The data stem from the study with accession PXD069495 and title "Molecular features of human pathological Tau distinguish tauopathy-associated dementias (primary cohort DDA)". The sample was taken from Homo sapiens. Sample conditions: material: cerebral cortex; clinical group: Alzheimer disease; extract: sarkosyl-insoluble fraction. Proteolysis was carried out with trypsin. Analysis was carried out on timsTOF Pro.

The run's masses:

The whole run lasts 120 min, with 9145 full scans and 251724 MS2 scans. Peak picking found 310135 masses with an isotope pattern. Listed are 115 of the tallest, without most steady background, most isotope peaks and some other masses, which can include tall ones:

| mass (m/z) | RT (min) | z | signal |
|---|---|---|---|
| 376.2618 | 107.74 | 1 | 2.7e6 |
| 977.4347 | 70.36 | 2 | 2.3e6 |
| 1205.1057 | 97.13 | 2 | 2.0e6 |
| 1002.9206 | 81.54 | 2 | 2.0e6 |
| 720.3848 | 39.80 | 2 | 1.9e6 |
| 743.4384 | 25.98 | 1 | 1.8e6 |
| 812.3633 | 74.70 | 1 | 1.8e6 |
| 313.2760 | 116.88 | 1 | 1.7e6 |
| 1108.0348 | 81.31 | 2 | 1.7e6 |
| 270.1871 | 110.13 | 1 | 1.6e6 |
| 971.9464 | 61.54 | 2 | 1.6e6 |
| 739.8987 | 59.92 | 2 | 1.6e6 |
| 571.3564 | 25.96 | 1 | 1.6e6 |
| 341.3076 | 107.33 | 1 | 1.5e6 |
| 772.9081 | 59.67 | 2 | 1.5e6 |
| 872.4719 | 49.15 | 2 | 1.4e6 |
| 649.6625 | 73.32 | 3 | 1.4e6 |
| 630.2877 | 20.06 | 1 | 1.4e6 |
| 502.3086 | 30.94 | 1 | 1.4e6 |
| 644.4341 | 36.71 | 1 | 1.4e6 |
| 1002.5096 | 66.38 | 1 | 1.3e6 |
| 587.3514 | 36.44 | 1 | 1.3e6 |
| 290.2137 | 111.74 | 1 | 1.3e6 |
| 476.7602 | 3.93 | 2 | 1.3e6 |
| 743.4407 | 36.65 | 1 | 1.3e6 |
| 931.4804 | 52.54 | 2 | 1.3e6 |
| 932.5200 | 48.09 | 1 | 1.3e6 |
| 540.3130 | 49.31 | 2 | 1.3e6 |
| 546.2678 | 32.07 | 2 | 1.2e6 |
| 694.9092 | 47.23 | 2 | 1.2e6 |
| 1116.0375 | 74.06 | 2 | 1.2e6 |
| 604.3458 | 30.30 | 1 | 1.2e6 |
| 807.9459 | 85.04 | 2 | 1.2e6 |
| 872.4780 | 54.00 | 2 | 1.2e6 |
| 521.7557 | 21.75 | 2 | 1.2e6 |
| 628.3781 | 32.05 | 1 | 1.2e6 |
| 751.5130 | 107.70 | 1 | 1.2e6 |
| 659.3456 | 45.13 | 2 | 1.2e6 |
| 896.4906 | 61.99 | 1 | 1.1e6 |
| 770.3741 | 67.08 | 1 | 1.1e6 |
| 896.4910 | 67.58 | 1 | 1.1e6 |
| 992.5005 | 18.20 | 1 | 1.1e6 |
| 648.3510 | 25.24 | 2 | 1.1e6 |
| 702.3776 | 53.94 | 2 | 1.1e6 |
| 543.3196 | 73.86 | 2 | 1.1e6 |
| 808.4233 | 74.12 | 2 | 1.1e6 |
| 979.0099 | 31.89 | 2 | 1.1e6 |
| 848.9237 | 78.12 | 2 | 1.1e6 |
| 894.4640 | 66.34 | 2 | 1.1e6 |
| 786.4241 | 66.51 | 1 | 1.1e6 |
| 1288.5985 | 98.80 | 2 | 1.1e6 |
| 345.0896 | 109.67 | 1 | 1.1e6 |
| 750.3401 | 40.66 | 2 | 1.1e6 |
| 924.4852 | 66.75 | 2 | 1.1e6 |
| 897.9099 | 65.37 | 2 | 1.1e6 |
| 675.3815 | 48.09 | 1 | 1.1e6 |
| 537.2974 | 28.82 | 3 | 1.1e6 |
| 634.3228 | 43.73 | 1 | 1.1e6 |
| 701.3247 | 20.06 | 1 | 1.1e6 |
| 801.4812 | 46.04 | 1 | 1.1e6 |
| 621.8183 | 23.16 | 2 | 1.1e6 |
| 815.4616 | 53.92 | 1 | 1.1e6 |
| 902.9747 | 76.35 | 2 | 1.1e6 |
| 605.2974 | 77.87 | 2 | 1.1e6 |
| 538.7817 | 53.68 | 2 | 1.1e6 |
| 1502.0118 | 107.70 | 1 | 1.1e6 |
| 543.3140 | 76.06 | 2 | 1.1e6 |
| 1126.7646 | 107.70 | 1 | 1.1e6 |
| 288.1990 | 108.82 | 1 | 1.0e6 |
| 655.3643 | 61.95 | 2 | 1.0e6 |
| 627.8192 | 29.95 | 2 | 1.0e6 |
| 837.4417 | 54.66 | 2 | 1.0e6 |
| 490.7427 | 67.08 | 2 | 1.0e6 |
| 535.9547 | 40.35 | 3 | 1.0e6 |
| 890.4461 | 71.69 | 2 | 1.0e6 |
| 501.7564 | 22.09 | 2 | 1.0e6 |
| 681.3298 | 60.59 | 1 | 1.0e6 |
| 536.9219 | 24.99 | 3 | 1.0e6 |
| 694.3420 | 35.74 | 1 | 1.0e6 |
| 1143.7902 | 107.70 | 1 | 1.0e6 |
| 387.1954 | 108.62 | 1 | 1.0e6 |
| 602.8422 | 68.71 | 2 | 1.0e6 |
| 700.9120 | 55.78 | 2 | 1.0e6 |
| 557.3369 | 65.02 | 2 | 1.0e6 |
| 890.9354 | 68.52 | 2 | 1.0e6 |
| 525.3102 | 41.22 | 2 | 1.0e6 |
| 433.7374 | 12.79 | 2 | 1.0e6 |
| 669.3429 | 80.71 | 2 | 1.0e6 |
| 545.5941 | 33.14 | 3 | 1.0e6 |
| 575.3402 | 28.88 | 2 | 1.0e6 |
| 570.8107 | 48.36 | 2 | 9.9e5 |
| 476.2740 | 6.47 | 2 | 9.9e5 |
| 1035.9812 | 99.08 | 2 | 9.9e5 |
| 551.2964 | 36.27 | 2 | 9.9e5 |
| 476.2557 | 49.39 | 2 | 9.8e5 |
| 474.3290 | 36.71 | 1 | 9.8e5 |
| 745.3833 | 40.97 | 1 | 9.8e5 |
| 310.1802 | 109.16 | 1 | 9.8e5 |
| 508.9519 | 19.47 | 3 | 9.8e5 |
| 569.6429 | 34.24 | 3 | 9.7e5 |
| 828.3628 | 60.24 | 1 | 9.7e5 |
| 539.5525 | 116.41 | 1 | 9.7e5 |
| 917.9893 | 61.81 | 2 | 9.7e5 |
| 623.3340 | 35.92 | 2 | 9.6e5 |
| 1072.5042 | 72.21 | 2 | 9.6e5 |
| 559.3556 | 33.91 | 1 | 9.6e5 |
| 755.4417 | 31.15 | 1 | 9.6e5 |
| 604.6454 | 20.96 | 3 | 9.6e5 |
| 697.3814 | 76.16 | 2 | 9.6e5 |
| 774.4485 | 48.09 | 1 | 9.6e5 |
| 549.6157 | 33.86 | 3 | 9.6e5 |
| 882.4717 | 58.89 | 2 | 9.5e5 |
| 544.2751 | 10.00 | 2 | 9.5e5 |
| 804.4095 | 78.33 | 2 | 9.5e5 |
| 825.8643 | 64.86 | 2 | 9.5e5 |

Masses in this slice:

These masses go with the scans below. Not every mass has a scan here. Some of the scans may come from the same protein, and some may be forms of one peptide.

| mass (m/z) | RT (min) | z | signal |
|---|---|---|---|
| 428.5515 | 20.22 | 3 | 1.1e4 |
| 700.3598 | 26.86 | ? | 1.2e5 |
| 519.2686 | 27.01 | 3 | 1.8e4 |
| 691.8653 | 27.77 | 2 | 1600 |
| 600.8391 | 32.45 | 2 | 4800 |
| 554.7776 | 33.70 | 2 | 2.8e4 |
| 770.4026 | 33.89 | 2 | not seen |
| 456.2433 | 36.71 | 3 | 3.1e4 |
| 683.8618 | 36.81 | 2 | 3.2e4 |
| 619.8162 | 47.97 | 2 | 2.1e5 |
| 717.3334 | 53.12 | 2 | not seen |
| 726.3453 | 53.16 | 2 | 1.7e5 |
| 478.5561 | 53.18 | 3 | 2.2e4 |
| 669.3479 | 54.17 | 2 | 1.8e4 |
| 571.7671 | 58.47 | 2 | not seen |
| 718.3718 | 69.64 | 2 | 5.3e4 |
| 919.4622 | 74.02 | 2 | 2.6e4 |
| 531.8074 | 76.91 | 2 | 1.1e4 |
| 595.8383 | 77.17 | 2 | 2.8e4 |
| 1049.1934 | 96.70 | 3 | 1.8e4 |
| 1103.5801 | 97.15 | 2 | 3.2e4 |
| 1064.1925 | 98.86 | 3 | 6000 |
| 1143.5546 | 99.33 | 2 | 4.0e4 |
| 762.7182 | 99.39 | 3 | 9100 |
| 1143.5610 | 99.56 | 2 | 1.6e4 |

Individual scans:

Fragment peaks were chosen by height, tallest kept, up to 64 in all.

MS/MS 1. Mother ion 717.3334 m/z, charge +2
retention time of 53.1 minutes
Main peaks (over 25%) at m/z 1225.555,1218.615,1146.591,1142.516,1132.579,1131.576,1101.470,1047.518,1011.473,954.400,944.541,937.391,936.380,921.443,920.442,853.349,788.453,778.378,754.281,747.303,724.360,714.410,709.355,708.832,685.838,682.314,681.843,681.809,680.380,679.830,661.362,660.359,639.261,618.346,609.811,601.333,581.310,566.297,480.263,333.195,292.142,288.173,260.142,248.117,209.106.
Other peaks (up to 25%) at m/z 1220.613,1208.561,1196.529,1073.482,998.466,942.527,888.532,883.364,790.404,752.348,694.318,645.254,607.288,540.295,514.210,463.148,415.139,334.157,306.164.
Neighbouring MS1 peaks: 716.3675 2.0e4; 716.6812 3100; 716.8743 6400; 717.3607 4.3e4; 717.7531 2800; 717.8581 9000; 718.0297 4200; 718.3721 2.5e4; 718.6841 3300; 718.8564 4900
Fragment matches: b2 at 209.11, b3 at 292.14, y2 at 333.20, int MTDD at 463.15, y3 at 480.26, y4 at 581.31, b6 at 639.26, y5 at 680.38, y11^2 at 681.81, y11^2 isotope at 682.31, b7 at 754.28, y6-NH3 at 778.38, b8 at 853.35, b9-H2O at 936.38, b9 at 954.40, y8 at 1011.47, b10 at 1101.47, y9 at 1142.52, y10 at 1225.56
Hits:
1) AHT[Dehydrated]MTDDVTFWK, probable, 90%
Source protein: Clathrin heavy chain 1 (CLTC, Q00610)

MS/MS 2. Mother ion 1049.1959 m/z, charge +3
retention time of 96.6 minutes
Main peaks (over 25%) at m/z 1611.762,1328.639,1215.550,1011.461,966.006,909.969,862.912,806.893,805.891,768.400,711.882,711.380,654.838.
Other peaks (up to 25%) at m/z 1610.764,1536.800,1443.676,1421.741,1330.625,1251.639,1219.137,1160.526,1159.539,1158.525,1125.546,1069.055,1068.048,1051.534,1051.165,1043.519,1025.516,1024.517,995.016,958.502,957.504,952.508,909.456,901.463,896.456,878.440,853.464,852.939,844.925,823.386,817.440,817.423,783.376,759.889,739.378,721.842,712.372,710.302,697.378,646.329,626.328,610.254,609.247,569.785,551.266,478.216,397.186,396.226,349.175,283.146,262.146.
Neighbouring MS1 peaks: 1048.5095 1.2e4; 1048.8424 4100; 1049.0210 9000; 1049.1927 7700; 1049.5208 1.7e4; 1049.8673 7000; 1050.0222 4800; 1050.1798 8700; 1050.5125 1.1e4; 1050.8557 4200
Fragment matches: y3 at 349.18, y4 at 478.22, b9^2 at 569.79, y5 at 609.25, b10^2 at 626.33, b11-NH3^2 at 646.33, b11^2 at 654.84, y6 at 710.30, b12^2 at 711.38, b12^2 isotope at 711.88, y13^2 at 721.84, b13-NH3^2 at 759.89, b13^2 at 768.40, b6 at 783.38, y15^2 at 805.89, y7 at 823.39, y16^2 at 862.91, b7-H2O at 878.44, b7 at 896.46, b16^2 at 909.46, b17-NH3^2 at 957.50, b17^2 at 966.01, y9 at 1011.46, b8 at 1024.52, b8 isotope at 1025.52, p-NH3^3 at 1043.52, b19^2 at 1068.05, y21^2 at 1125.55, y10 at 1158.53, y11 at 1215.55, b10 at 1251.64, y12 at 1328.64, b12 at 1421.74, y15 at 1610.76, y15 isotope at 1611.76
Hits:
1) FQEHLQLQNLGINPANIGFSTLTMESDK, secure, 99%
Source protein: Clathrin heavy chain 1 (CLTC, Q00610)

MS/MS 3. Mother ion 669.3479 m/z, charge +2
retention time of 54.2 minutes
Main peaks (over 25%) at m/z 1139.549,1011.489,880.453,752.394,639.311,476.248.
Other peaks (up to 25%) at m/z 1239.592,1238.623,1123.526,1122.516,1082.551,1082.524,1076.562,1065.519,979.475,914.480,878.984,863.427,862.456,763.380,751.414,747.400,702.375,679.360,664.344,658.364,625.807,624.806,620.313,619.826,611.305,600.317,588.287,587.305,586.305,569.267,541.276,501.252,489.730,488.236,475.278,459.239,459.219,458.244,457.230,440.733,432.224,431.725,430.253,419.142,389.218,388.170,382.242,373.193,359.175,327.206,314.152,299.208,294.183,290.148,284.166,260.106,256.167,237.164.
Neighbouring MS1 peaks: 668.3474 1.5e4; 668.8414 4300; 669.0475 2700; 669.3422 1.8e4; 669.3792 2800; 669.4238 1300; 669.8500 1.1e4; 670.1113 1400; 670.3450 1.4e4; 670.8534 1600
Fragment matches: b3 at 256.17, int MQ at 260.11, y2 at 290.15, a4 at 299.21, b4 at 327.21, int VGAM at 359.18, int MQL at 373.19, y3 at 389.22, y7-H2O^2 at 431.73, y7-NH3^2 at 432.22, y7^2 at 440.73, b5 at 458.24, y4-NH3 at 459.22, y4 at 476.25, b6-NH3 at 569.27, b6 at 586.31, y11-NH3^2 at 611.31, y11^2 at 619.83, y5 at 639.31, y6 at 752.39, b8 at 862.46, y7-NH3 at 863.43, y7 at 880.45, y8 at 1011.49, y9-NH3 at 1065.52, y9 at 1082.52, y10-NH3 at 1122.52, y10-NH3 isotope at 1123.53, y10 at 1139.55, y11 at 1238.62
Hits:
1) VVGAMQLYSVDR, secure, 99%
Source protein: Clathrin heavy chain 1 (CLTC, Q00610) (or a close relative)

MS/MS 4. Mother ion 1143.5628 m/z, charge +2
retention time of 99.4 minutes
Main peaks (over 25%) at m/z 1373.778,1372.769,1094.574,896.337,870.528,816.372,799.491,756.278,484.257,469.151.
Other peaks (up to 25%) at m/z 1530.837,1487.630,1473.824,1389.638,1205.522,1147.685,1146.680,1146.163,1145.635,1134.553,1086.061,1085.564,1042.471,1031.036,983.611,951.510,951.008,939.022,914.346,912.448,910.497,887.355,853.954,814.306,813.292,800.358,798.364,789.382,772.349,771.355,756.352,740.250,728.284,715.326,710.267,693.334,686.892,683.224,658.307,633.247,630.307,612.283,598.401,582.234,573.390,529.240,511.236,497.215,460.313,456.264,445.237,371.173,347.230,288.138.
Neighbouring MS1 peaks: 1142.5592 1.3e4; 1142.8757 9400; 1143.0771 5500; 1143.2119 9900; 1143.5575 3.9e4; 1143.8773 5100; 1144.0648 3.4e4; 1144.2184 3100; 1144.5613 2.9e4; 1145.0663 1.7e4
Fragment matches: b2 at 288.14, y3 at 347.23, b3-H3PO4 at 371.17, y4 at 460.31, b3 at 469.15, b4-H3PO4 at 484.26, y5 at 573.39, b4 at 582.23, b5-H3PO4 at 658.31, y12^2 at 686.89, b6-H3PO4 at 715.33, a5 at 728.28, b5 at 756.28, y7 at 799.49, b6 at 813.29, b7-H3PO4 at 816.37, y8 at 870.53, b7-H2O at 896.34, b7 at 914.35, y17-H3PO4^2 at 951.01, y17-H3PO4^2 isotope at 951.51, y9 at 983.61, b9-H3PO4 at 1042.47, p-H3PO4^2 at 1094.57, p-H2O^2 at 1134.55, y10 at 1146.68, b10-H3PO4 at 1205.52, y12 at 1372.77, y12 isotope at 1373.78, b12-H3PO4 at 1389.64, y13 at 1473.82, b12 at 1487.63, y14 at 1530.84
Hits:
1) TWT[Phospho]LC[Propionamide]GTPEYLAPEIILSK, probable, 95%
Source protein: cAMP-dependent protein kinase catalytic subunit beta (PRKACB, P22694) (or a close relative)

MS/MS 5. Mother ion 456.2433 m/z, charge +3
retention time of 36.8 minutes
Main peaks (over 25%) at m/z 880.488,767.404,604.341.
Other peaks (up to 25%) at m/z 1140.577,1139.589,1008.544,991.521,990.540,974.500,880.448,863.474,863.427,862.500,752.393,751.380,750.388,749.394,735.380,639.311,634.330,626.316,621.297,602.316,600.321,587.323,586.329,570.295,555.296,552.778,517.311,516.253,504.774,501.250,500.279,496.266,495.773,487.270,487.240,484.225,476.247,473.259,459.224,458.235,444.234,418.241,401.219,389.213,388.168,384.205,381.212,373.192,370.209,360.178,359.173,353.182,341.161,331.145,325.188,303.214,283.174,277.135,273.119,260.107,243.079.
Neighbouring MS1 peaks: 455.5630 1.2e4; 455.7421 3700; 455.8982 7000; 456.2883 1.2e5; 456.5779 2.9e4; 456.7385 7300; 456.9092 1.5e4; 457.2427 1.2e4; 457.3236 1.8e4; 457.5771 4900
Fragment matches: int MQ at 260.11, y2 at 303.21, int AMQ at 331.15, b4-H2O at 341.16, b4 at 359.17, int MQL at 373.19, y6^2 at 384.21, int GAMQ at 388.17, y3-NH3 at 401.22, y3 at 418.24, int SVDR at 458.24, b5 at 487.24, y8-H2O^2 at 495.77, y8-NH3^2 at 496.27, y4-NH3 at 500.28, y8^2 at 504.77, y4 at 517.31, y9^2 at 570.30, y5-H2O at 586.33, y5-NH3 at 587.32, b6 at 600.32, y5 at 604.34, y11^2 at 634.33, y6-H2O at 749.39, y6-NH3 at 750.39, y6 at 767.40, y7-NH3 at 863.47, y7 at 880.49, y8-H2O at 990.54, y8-NH3 at 991.52, y8 at 1008.54, y9 at 1139.59
Hits:
1) VGAMQLYSVDRK, secure, 99%
Source protein: Clathrin heavy chain 1 (CLTC, Q00610) (or a close relative)

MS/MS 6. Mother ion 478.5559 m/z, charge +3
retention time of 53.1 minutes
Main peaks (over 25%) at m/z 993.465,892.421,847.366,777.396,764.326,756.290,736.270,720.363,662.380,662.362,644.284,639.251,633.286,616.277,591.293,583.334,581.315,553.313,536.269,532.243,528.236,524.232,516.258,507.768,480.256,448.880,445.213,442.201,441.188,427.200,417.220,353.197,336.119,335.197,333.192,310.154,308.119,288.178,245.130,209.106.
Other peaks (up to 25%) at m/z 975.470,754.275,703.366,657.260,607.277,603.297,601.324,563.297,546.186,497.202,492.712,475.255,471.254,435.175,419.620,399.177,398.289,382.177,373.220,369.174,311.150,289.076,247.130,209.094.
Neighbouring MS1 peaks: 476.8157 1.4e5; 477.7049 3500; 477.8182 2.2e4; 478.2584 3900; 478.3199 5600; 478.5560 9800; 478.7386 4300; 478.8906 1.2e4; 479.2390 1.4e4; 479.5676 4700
The same neutral mass as scan 1, at another charge and at about the same time. A modification may sit on another residue here, which would move the fragments between the two sites. Shared peaks include that scan's b2, y2 and y3.
Fragment matches: b2 at 209.11, b3 at 310.15, y2 at 333.19, b4 at 441.19, y3 at 480.26, int VT[Dehydrated]FW at 516.26, b5-H2O at 524.23, y4 at 563.30, b6-H2O at 639.25, b11^2 at 644.28, b6 at 657.26, y5 at 662.36, b7-H2O at 754.28, y6 at 777.40, y7 at 892.42, y8-H2O at 975.47, y8 at 993.47
Hits:
1) AHTMTDDVT[Dehydrated]FWK, uncertain, 50%
2) AHTMTDD[Dehydrated]VTFWK, outside chance, 35%
Source protein: Clathrin heavy chain 1 (CLTC, Q00610)

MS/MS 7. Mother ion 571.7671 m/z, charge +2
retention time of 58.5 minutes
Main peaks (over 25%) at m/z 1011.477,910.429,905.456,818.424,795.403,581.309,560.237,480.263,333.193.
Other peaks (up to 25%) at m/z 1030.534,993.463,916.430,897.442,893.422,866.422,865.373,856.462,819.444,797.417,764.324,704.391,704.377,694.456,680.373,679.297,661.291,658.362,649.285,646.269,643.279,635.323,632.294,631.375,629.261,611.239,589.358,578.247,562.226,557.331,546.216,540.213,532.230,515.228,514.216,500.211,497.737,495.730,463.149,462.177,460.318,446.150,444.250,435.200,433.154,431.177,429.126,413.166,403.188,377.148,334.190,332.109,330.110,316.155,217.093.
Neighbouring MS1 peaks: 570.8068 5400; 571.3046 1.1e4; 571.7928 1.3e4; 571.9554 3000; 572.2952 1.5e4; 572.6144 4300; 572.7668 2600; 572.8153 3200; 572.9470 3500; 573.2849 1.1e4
Relative to scan 1, the neutral mass is about 291.13 Da lighter. The peaks in common include scan 1's y2, y3, y4, y5 and y8. Moved by the same mass: that scan's b7 to 463.15 (b4 here).
Fragment matches: b3-H2O at 330.11, int TDD at 332.11, y2 at 333.19, int TDDV at 431.18, int TFW at 435.20, b4 at 463.15, y3 at 480.26, y4 at 581.31, y5 at 680.37, y6 at 795.40, y7 at 910.43, y8-H2O at 993.46, y8 at 1011.48
Hits:
1) MTDDVTFWK, secure, 99%
Source protein: Clathrin heavy chain 1 (CLTC, Q00610)

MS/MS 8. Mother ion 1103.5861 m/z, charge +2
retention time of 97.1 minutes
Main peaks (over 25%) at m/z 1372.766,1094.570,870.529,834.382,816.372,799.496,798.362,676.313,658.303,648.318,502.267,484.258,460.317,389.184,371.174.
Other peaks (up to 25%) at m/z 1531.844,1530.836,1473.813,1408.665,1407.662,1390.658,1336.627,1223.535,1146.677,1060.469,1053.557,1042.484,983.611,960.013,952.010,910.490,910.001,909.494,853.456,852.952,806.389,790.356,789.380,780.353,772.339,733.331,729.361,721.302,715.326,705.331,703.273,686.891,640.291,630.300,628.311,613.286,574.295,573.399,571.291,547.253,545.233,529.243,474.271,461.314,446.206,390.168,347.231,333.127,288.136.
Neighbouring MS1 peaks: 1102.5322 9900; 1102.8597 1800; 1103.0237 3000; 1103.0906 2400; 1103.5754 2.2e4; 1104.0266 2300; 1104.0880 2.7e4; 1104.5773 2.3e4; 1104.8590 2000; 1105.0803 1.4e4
Compared with scan 4, the neutral mass is about 79.95 Da lighter. The peaks in common include scan 4's y7, y8, y9, y10, y12, y12^2, y13 and y14. Moved by the same mass: that scan's b5 to 676.31, b6 to 733.33, b7 to 834.38, b12 to 1407.66.
Fragment matches: b2 at 288.14, y3 at 347.23, b3-H2O at 371.17, b3 at 389.18, int PEY at 390.17, int TLC[Propionamide]G at 446.21, y4 at 460.32, a4 at 474.27, b4-H2O at 484.26, b4 at 502.27, y5 at 573.40, a5 at 648.32, b5-H2O at 658.30, b5 at 676.31, y12^2 at 686.89, b6-H2O at 715.33, b6 at 733.33, y7 at 799.50, a7 at 806.39, b7-H2O at 816.37, b7 at 834.38, y15^2 at 852.95, y15^2 isotope at 853.46, y8 at 870.53, y16^2 at 909.49, y16^2 isotope at 910.00, y17^2 at 960.01, y9 at 983.61, b9-H2O at 1042.48, b9 at 1060.47, p-H2O^2 at 1094.57, y10 at 1146.68, b10 at 1223.54, b11 at 1336.63, y12 at 1372.77, b12 at 1407.66, b12 isotope at 1408.67, y13 at 1473.81, y14 at 1530.84, y14 isotope at 1531.84
Hits:
1) TWTLC[Propionamide]GTPEYLAPEIILSK, secure, 99%
Source protein: cAMP-dependent protein kinase catalytic subunit beta (PRKACB, P22694) (or a close relative)

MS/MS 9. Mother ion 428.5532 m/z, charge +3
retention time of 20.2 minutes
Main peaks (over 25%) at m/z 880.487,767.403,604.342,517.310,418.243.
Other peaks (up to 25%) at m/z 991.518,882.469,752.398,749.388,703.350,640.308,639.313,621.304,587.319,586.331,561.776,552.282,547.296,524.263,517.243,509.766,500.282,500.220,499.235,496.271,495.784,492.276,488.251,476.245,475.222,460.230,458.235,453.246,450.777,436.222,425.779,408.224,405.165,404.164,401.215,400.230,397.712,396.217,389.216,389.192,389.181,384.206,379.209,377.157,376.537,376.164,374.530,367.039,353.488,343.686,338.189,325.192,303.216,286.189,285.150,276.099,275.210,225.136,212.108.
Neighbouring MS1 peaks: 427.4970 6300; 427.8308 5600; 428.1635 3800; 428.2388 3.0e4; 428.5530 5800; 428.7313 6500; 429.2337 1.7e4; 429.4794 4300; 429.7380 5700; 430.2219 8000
Compared with scan 5, the neutral mass is about 83.07 Da lighter. Shared peaks include scan 5's y2, y3, y4, y5, y6, y6^2 and y7. Shifted by that mass: that scan's b4 to 276.10 (b3 here), b5 to 404.16 (b4 here), b6 to 517.24 (b5 here).
Fragment matches: b3 at 276.10, y2-NH3 at 286.19, y2 at 303.22, a4 at 376.16, y6^2 at 384.21, y3-H2O at 400.23, y3-NH3 at 401.22, b4 at 404.16, y3 at 418.24, b5-CH4SO at 453.25, int SVDR at 458.24, y8-NH3^2 at 496.27, b5-H2O at 499.24, b5-NH3 at 500.22, y4-NH3 at 500.28, b5 at 517.24, y4 at 517.31, y5-H2O at 586.33, y5-NH3 at 587.32, y5 at 604.34, y6-H2O at 749.39, y6 at 767.40, y7 at 880.49, y8-NH3 at 991.52
Hits:
1) GAM[Oxidation]QLYSVDRK, secure, 99%
Source protein: Clathrin heavy chain 1 (CLTC, Q00610) (or a close relative)

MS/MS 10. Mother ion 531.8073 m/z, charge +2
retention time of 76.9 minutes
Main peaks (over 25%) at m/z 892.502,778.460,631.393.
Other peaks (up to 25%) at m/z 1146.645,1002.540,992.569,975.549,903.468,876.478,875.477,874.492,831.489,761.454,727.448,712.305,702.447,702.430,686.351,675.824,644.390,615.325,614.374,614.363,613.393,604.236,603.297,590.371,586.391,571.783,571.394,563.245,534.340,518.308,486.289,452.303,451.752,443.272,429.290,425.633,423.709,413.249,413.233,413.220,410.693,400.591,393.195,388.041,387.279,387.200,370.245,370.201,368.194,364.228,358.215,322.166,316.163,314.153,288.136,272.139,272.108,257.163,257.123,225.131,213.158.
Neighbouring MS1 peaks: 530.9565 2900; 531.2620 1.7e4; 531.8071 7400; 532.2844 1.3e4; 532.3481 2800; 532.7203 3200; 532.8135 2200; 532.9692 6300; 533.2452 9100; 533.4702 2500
Fragment matches: int LV at 213.16, a3 at 257.16, int PFL at 358.22, y3-NH3 at 370.25, y4 at 534.34, y5-NH3 at 614.36, y5 at 631.39, y6 at 778.46, y7-NH3 at 875.48, y7 at 892.50
Hits:
1) AVNFPFLVR, secure, 99%
Source protein: cAMP-dependent protein kinase catalytic subunit beta (PRKACB, P22694)

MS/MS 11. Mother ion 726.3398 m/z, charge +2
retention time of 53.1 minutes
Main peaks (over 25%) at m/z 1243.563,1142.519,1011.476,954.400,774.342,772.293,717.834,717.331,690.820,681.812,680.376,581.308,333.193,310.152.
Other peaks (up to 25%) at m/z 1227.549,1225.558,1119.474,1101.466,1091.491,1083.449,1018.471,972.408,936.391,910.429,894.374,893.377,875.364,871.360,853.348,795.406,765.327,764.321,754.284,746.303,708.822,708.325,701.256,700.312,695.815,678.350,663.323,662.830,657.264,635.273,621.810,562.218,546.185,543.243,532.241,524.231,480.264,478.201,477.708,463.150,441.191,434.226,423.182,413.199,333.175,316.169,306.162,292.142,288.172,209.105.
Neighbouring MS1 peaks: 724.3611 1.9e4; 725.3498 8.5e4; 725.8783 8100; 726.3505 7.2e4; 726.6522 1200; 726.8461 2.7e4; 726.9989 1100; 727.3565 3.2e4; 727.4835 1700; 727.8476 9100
Against scan 1, the neutral mass is about 18.01 Da heavier. Shared peaks include scan 1's b2, y2, y3, y4, y5, y8 and y9. Moved by the same mass: that scan's b3 to 310.15, b6 to 657.26, b7 to 772.29, b8 to 871.36, b9 to 972.41.
Fragment matches: b2 at 209.11, b3-H2O at 292.14, b3 at 310.15, y2-NH3 at 316.17, y2 at 333.19, a4 at 413.20, b4-H2O at 423.18, b4 at 441.19, int MTDD at 463.15, b9-H2O^2 at 477.71, y3 at 480.26, b5-H2O at 524.23, y4 at 581.31, b6 at 657.26, y5 at 680.38, y11-H2O^2 at 681.81, y11^2 at 690.82, p-H2O^2 at 717.33, p-H2O^2 isotope at 717.83, b7-H2O at 754.28, b7 at 772.29, y6 at 795.41, b8-H2O at 853.35, b8 at 871.36, y7 at 910.43, b9-H2O at 954.40, b9 at 972.41, y8 at 1011.48, b10-H2O at 1101.47, b10 at 1119.47, y9 at 1142.52, y10-H2O at 1225.56, y10 at 1243.56
Hits:
1) AHTMTDDVTFWK, secure, 99%
Source protein: Clathrin heavy chain 1 (CLTC, Q00610)

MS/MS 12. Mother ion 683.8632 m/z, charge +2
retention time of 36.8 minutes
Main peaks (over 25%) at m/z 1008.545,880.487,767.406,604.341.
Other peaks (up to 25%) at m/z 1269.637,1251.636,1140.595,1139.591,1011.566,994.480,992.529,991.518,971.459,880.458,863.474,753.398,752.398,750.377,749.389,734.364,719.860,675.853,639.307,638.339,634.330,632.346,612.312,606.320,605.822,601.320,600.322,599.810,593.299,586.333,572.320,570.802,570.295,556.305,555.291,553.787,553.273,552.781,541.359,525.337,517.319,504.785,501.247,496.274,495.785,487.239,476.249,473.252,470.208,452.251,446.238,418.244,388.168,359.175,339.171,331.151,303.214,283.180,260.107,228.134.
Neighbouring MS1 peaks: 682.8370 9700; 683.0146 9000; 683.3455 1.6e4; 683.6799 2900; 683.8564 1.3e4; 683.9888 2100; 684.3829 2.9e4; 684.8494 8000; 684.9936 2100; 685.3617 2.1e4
Same neutral mass as scan 5, at another charge and at about the same time. Recurring here: that scan's y5, y6, y7, y8, y8^2, y9, y9^2 and y11^2.
Fragment matches: b3 at 228.13, int MQ at 260.11, y2 at 303.21, b4 at 359.18, int GAMQ at 388.17, y3 at 418.24, b5-NH3 at 470.21, b5 at 487.24, y8-NH3^2 at 496.27, y8^2 at 504.79, y4 at 517.32, y9^2 at 570.30, a6 at 572.32, y5-H2O at 586.33, b6 at 600.32, y5 at 604.34, y10^2 at 605.82, y10^2 isotope at 606.32, y11^2 at 634.33, y6-H2O at 749.39, y6-NH3 at 750.38, y6 at 767.41, y7-NH3 at 863.47, y7 at 880.49, y8-NH3 at 991.52, y8 at 1008.55, y9 at 1139.59, y9 isotope at 1140.60
Hits:
1) VGAMQLYSVDRK, secure, 99%
Source protein: Clathrin heavy chain 1 (CLTC, Q00610) (or a close relative)

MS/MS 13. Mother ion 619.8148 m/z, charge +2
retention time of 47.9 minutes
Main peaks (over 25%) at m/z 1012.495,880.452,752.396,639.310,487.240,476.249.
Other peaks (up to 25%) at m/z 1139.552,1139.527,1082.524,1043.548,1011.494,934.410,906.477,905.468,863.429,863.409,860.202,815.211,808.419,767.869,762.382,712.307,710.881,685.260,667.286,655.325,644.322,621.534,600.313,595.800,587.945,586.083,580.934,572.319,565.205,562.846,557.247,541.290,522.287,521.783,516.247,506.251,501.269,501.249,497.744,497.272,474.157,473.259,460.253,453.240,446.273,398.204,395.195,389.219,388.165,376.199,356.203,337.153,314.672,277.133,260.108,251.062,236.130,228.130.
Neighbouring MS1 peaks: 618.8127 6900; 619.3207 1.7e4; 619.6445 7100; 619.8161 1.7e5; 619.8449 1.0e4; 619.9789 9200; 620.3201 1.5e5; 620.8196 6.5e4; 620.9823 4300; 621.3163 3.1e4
Relative to scan 3, this peptide measures about 99.07 Da lighter. Recurring here: that scan's y3, y4, y5, y6, y7, y8, y9 and y10. Shifted by that mass: scan 3's b6 to 487.24 (b5 here).
Fragment matches: b3 at 228.13, int MQ at 260.11, int GAMQ at 388.17, y3 at 389.22, y4 at 476.25, b5 at 487.24, y8-NH3^2 at 497.74, y8^2 at 506.25, a6 at 572.32, b6 at 600.31, y5 at 639.31, y6 at 752.40, y7-NH3 at 863.43, y7 at 880.45, y8 at 1011.49, y9 at 1082.52, y10 at 1139.55
Hits:
1) VGAMQLYSVDR, secure, 99%
Source protein: Clathrin heavy chain 1 (CLTC, Q00610) (or a close relative)

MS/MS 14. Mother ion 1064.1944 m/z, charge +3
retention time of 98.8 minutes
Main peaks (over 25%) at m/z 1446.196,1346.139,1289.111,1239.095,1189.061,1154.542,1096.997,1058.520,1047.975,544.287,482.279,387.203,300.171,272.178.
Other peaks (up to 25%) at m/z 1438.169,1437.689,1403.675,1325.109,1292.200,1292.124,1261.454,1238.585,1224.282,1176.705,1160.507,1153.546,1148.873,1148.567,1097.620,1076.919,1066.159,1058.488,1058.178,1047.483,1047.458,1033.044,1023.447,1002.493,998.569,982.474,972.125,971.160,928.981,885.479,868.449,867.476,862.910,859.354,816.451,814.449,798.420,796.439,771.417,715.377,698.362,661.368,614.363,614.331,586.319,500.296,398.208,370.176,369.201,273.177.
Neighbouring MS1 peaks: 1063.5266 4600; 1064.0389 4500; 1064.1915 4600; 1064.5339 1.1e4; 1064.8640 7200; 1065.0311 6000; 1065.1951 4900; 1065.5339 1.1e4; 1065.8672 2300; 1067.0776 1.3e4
Fragment matches: a2 at 272.18, b2 at 300.17, b3 at 387.20, b4-H2O at 482.28, b4 at 500.30, b5 at 614.33, b6-NH3 at 698.36, b6 at 715.38, b7-H2O at 796.44, b7 at 814.45, b8-H2O at 867.48, b8-NH3 at 868.45, b8 at 885.48, b9 at 998.57, y18^2 at 1047.46, p-H2O^3 at 1058.18, p-NH3^3 at 1058.52, y19^2 at 1097.00, b10 at 1097.62, y20^2 at 1153.55, y21^2 at 1189.06, y22^2 at 1238.59, y22^2 isotope at 1239.10, y23^2 at 1289.11, y24^2 at 1346.14, y26-NH3^2 at 1437.69, y26^2 at 1446.20
Hits:
1) WISLNTVALVTDNAVYHWSM[Oxidation]EGESQPVK, probable, 90%
Source protein: Clathrin heavy chain 1 (CLTC, Q00610)

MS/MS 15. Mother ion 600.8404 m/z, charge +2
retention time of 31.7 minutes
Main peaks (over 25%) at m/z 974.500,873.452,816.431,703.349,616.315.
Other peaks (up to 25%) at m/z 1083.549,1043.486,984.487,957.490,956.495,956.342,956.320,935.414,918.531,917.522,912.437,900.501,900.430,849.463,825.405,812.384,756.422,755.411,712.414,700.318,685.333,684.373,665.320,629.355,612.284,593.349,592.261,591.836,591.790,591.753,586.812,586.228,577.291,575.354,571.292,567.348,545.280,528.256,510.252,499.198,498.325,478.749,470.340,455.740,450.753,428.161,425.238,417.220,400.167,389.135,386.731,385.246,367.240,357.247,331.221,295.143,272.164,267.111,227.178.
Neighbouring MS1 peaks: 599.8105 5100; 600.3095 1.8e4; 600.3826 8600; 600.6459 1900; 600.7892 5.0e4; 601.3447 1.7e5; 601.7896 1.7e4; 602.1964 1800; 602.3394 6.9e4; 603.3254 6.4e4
Fragment matches: b2 at 227.18, a4 at 357.25, b4 at 385.25, y3 at 417.22, y9-H2O^2 at 478.75, b5 at 498.33, y4-NH3 at 528.26, y4 at 545.28, b6-H2O at 567.35, p-H2O^2 at 591.84, y5 at 616.32, y6-H2O at 685.33, y6 at 703.35, y7 at 816.43, y8 at 873.45, y9-H2O at 956.50, y9 at 974.50
Hits:
1) LLTGISAQQNR, secure, 99%
Source protein: Clathrin heavy chain 1 (CLTC, Q00610)

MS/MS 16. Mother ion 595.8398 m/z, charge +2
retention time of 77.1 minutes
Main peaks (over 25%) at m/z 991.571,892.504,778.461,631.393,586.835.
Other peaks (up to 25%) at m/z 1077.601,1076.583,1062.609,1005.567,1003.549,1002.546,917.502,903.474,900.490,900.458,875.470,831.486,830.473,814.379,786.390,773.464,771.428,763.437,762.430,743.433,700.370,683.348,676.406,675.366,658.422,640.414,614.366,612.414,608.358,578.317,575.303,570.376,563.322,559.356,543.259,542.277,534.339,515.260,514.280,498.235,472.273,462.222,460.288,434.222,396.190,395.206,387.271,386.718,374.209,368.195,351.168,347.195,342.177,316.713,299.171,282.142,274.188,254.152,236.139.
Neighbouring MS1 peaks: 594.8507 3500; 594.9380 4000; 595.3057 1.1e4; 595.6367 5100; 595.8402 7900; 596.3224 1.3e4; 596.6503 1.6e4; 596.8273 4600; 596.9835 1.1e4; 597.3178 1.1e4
Relative to scan 10, this peptide measures about 128.06 Da heavier. The peaks in common include that scan's y4, y5, y6 and y7.
Fragment matches: y2 at 274.19, b3-NH3 at 282.14, b3 at 299.17, y3 at 387.27, b4-H2O at 395.21, b4-NH3 at 396.19, y4 at 534.34, b5-H2O at 542.28, b5-NH3 at 543.26, p-H2O^2 at 586.84, y5-NH3 at 614.37, y5 at 631.39, y6 at 778.46, b7-H2O at 786.39, y7-NH3 at 875.47, y7 at 892.50, b8-NH3 at 900.46, y8 at 991.57, y9 at 1062.61
Hits:
1) QAVNFPFLVR, secure, 99%
Source protein: cAMP-dependent protein kinase catalytic subunit beta (PRKACB, P22694)

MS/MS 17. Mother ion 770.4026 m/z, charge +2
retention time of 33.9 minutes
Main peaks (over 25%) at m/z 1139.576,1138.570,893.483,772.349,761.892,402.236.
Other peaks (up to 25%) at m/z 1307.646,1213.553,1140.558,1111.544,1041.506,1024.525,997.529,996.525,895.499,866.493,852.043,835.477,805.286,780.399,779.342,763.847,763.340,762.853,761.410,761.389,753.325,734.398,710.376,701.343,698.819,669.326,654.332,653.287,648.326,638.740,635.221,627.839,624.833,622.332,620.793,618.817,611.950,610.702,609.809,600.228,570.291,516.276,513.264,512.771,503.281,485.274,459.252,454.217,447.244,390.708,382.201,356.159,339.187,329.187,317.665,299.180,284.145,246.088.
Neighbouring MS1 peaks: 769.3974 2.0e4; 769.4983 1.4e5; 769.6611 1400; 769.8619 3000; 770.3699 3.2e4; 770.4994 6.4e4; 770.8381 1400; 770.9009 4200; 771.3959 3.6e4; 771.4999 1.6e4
Fragment matches: b8^2 at 390.71, y4 at 402.24, b9^2 at 447.24, b10^2 at 512.77, y5 at 516.28, b12-NH3^2 at 609.81, b6 at 622.33, p-H2O^2 at 761.39, p-NH3^2 at 761.89, b8 at 780.40, b9 at 893.48, a10 at 996.53, a10 isotope at 997.53, b10 at 1024.53, b11 at 1138.57
Hits:
1) RPIS[Dehydrated]ADSAIMNPASK, outside chance, 20%
2) RPISAD[Dehydrated]SAIMNPASK, outside chance, 15%
Source protein: Clathrin heavy chain 1 (CLTC, Q00610), if the peptide is right

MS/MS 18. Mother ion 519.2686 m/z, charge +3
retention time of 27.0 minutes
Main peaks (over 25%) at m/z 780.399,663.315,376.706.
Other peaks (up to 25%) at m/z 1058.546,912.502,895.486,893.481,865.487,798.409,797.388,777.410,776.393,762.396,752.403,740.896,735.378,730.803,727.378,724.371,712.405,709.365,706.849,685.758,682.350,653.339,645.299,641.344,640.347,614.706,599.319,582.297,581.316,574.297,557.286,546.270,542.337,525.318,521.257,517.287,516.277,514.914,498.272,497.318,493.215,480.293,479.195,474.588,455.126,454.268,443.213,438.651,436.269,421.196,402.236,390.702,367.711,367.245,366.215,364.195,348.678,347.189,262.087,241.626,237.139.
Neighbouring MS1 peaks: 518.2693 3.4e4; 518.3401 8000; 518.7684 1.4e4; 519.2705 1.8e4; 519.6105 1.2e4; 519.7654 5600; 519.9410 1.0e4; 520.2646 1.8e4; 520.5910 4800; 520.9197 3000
Fragment matches: -
Hits: unassigned

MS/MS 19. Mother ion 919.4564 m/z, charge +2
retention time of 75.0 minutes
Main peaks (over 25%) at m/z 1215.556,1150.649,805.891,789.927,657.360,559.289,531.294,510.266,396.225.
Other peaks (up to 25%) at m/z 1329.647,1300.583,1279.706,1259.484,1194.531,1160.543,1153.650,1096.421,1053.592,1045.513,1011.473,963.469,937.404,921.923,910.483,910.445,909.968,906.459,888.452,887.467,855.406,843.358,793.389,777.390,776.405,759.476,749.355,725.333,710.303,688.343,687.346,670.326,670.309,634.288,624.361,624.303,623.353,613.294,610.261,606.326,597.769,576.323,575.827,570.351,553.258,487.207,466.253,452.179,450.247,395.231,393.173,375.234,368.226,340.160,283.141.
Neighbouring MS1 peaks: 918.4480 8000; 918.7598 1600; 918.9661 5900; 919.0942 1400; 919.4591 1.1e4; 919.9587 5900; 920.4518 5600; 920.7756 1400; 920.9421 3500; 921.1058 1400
Compared with scan 2, the neutral mass is about 1307.67 Da lighter. Shared peaks include that scan's y6, y9, y11 and y15^2.
Fragment matches: int NPA at 283.14, b4 at 396.23, b5 at 510.27, b6-NH3 at 606.33, b6 at 623.35, y6 at 710.30, y15^2 at 805.89, p-H2O^2 at 910.45, y9 at 1011.47, y11 at 1215.56
Hits:
1) INPANIGFSTLTMESDK, probable, 85%
Source protein: Clathrin heavy chain 1 (CLTC, Q00610) (or a close relative)

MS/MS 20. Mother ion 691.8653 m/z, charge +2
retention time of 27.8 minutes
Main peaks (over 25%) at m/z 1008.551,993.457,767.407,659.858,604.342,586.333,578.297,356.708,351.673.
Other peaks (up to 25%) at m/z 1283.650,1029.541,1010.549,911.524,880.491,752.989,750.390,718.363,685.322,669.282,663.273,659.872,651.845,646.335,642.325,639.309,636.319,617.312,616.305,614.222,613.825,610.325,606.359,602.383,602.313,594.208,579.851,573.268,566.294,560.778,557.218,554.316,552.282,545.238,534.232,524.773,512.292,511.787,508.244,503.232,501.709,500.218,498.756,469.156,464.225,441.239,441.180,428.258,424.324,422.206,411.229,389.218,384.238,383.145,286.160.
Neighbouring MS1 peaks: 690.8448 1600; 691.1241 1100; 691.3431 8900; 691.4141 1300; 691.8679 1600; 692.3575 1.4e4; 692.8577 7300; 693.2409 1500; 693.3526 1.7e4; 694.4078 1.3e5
Compared with scan 12, the neutral mass is about 16.00 Da heavier. Shared peaks include that scan's y5, y6, y7 and y8. Moved by the same mass, divided by the ion's charge: that scan's b5 to 503.23, y9^2 to 578.30, y11^2 to 642.33.
Fragment matches: b5 at 503.23, y9^2 at 578.30, y5-H2O at 586.33, y5 at 604.34, y11-CH4SO^2 at 610.33, y11^2 at 642.33, p-CH4SO^2 at 659.86, y6 at 767.41, y7 at 880.49, y8 at 1008.55, y11 at 1283.65
Hits:
1) VGAM[Oxidation]QLYSVDRK, secure, 99%
Source protein: Clathrin heavy chain 1 (CLTC, Q00610) (or a close relative)

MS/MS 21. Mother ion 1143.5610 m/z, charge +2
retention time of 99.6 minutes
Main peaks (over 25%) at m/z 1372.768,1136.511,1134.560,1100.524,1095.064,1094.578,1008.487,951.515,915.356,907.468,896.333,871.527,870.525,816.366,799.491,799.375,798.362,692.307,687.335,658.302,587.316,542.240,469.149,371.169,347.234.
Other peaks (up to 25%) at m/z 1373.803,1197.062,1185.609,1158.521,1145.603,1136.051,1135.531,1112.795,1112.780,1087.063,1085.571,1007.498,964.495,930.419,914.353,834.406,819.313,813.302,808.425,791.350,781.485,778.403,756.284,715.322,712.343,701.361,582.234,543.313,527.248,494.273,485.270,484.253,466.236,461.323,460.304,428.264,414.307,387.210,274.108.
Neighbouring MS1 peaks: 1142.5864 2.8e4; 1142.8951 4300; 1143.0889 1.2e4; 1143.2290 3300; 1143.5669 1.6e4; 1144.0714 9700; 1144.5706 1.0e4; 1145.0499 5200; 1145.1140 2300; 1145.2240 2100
Same precursor as scan 4 and at about the same time. A modification may sit on another residue here, which would move the fragments between the two sites. Shared peaks include that scan's b5, b6, b7, y3, y4, y7, y8 and y12.
Fragment matches: y3 at 347.23, b3-H3PO4 at 371.17, y4 at 460.30, b3 at 469.15, b4-H3PO4 at 484.25, b4 at 582.23, b5-H3PO4 at 658.30, b6-H3PO4 at 715.32, b5 at 756.28, y7-H2O at 781.49, y7 at 799.49, b6 at 813.30, b7-H3PO4 at 816.37, y8 at 870.53, b7-H2O at 896.33, b7 at 914.35, y17-NH3^2 at 951.52, p-H3PO4^2 at 1094.58, p-H2O^2 at 1134.56, y12 at 1372.77
Hits:
1) T[Phospho]WTLC[Propionamide]GTPEYLAPEIILSK, probable, 85%
2) TWT[Phospho]LC[Propionamide]GTPEYLAPEIILSK, outside chance, 10%
Source protein: cAMP-dependent protein kinase catalytic subunit beta (PRKACB, P22694) (or a close relative)

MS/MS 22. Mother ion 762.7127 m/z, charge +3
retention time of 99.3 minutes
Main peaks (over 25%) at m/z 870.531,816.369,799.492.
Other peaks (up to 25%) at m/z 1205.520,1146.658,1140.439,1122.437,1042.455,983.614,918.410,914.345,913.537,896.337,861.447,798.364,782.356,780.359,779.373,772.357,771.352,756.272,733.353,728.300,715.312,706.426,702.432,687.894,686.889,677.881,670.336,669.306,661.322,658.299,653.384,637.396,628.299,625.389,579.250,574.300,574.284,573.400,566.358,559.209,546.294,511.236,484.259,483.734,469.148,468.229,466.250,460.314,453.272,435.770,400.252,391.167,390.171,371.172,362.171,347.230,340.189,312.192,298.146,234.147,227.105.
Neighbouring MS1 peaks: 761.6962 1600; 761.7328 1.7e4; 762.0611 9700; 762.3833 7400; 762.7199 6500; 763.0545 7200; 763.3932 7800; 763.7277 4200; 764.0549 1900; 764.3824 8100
The same neutral mass as scan 4, in a different charge state and at about the same time. A modification may sit on another residue here, which would move the fragments between the two sites. Shared peaks include that scan's y3, y4, y5, y7, y8, y9, y10 and y12^2.
Fragment matches: y2 at 234.15, int PEI at 340.19, y3 at 347.23, b3-H3PO4 at 371.17, y7^2 at 400.25, y8^2 at 435.77, int PEII at 453.27, y4 at 460.31, b3 at 469.15, b4-H3PO4 at 484.26, int PEIIL at 566.36, y5 at 573.40, int PEYLA at 574.28, int PEIILS at 653.38, b5-H3PO4 at 658.30, y12-H2O^2 at 677.88, y12^2 at 686.89, y6 at 702.43, b6-H3PO4 at 715.31, b5 at 756.27, y7 at 799.49, b7-H3PO4 at 816.37, y8 at 870.53, b7-H2O at 896.34, b7 at 914.35, y9 at 983.61, b9-H3PO4 at 1042.46, b9-H2O at 1122.44, b9 at 1140.44, y10 at 1146.66, b10-H3PO4 at 1205.52
Hits:
1) T[Phospho]WTLC[Propionamide]GTPEYLAPEIILSK, uncertain, 60%
2) TWT[Phospho]LC[Propionamide]GTPEYLAPEIILSK, outside chance, 35%
Source protein: cAMP-dependent protein kinase catalytic subunit beta (PRKACB, P22694) (or a close relative)

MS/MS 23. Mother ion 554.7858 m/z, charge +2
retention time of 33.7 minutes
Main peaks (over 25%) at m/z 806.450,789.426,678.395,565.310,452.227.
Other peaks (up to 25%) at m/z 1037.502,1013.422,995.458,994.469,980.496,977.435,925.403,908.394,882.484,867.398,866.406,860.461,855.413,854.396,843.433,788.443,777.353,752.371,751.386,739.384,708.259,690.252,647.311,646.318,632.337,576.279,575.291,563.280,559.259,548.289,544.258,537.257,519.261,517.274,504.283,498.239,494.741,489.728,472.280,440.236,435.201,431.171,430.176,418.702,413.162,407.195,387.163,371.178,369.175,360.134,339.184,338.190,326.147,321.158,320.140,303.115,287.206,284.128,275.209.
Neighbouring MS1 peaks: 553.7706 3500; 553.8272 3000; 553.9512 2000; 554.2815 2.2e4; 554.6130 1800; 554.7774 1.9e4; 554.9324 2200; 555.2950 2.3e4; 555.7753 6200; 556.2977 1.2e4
Fragment matches: b3 at 303.12, y2-NH3 at 321.16, int GC[Propionamide]Q at 360.13, b4-H2O at 413.16, b4 at 431.17, y3-NH3 at 435.20, y3 at 452.23, int IINY at 504.28, y8^2 at 519.26, b5 at 544.26, y4-NH3 at 548.29, y4 at 565.31, y5 at 678.40, y6-NH3 at 789.43, y6 at 806.45, y7 at 980.50, y8 at 1037.50
Hits:
1) AGC[Propionamide]QIINYR, secure, 99%
Source protein: Clathrin heavy chain 1 (CLTC, Q00610)

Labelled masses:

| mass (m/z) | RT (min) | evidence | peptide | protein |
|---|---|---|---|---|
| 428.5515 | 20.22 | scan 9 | GAM[Oxidation]QLYSVDRK | CLTC (or a close relative) |
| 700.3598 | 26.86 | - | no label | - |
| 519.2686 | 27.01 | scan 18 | no label | - |
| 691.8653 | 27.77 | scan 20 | VGAM[Oxidation]QLYSVDRK | CLTC (or a close relative) |
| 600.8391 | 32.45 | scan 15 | LLTGISAQQNR | CLTC |
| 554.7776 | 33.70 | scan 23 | AGC[Propionamide]QIINYR | CLTC |
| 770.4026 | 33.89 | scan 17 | RPIS[Dehydrated]ADSAIMNPASK (only a guess) | CLTC, if the peptide is right |
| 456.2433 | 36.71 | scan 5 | VGAMQLYSVDRK | CLTC (or a close relative) |
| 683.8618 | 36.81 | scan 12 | VGAMQLYSVDRK | CLTC (or a close relative) |
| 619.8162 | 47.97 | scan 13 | VGAMQLYSVDR | CLTC (or a close relative) |
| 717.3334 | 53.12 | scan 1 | AHT[Dehydrated]MTDDVTFWK | CLTC |
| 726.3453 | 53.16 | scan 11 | AHTMTDDVTFWK | CLTC |
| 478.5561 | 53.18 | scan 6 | AHTMTDDVT[Dehydrated]FWK (site uncertain) | CLTC |
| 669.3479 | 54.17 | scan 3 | VVGAMQLYSVDR | CLTC (or a close relative) |
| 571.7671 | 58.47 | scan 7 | MTDDVTFWK | CLTC |
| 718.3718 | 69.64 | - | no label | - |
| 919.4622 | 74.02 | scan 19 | INPANIGFSTLTMESDK | CLTC (or a close relative) |
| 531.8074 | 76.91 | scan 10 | AVNFPFLVR | PRKACB |
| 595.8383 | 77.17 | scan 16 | QAVNFPFLVR | PRKACB |
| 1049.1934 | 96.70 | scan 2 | FQEHLQLQNLGINPANIGFSTLTMESDK | CLTC |
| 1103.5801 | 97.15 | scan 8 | TWTLC[Propionamide]GTPEYLAPEIILSK | PRKACB (or a close relative) |
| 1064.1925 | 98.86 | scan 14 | WISLNTVALVTDNAVYHWSM[Oxidation]EGESQPVK | CLTC |
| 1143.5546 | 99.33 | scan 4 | TWT[Phospho]LC[Propionamide]GTPEYLAPEIILSK | PRKACB (or a close relative) |
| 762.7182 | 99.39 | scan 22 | T[Phospho]WTLC[Propionamide]GTPEYLAPEIILSK (site uncertain) | PRKACB (or a close relative) |
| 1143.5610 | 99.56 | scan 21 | T[Phospho]WTLC[Propionamide]GTPEYLAPEIILSK (site uncertain) | PRKACB (or a close relative) |

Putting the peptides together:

- Scans 1, 2, 3, 5, 6, 7, 9, 11, 12, 13, 14, 15, 19, 20 and 23: 11 peptides of Clathrin heavy chain 1 (CLTC, Q00610). These scans cover residues 9-36, 101-140, 149-157 and 166-189 of its 1675 residues. 5 of the peptides could also come from a close relative. Scan 17 may belong here too.
- Scans 4, 8, 10, 16, 21 and 22: 3 peptides of cAMP-dependent protein kinase catalytic subunit beta (PRKACB, P22694). These scans cover residues 97-106 and 196-214 of its 351 residues. 1 of the peptides could also come from a close relative.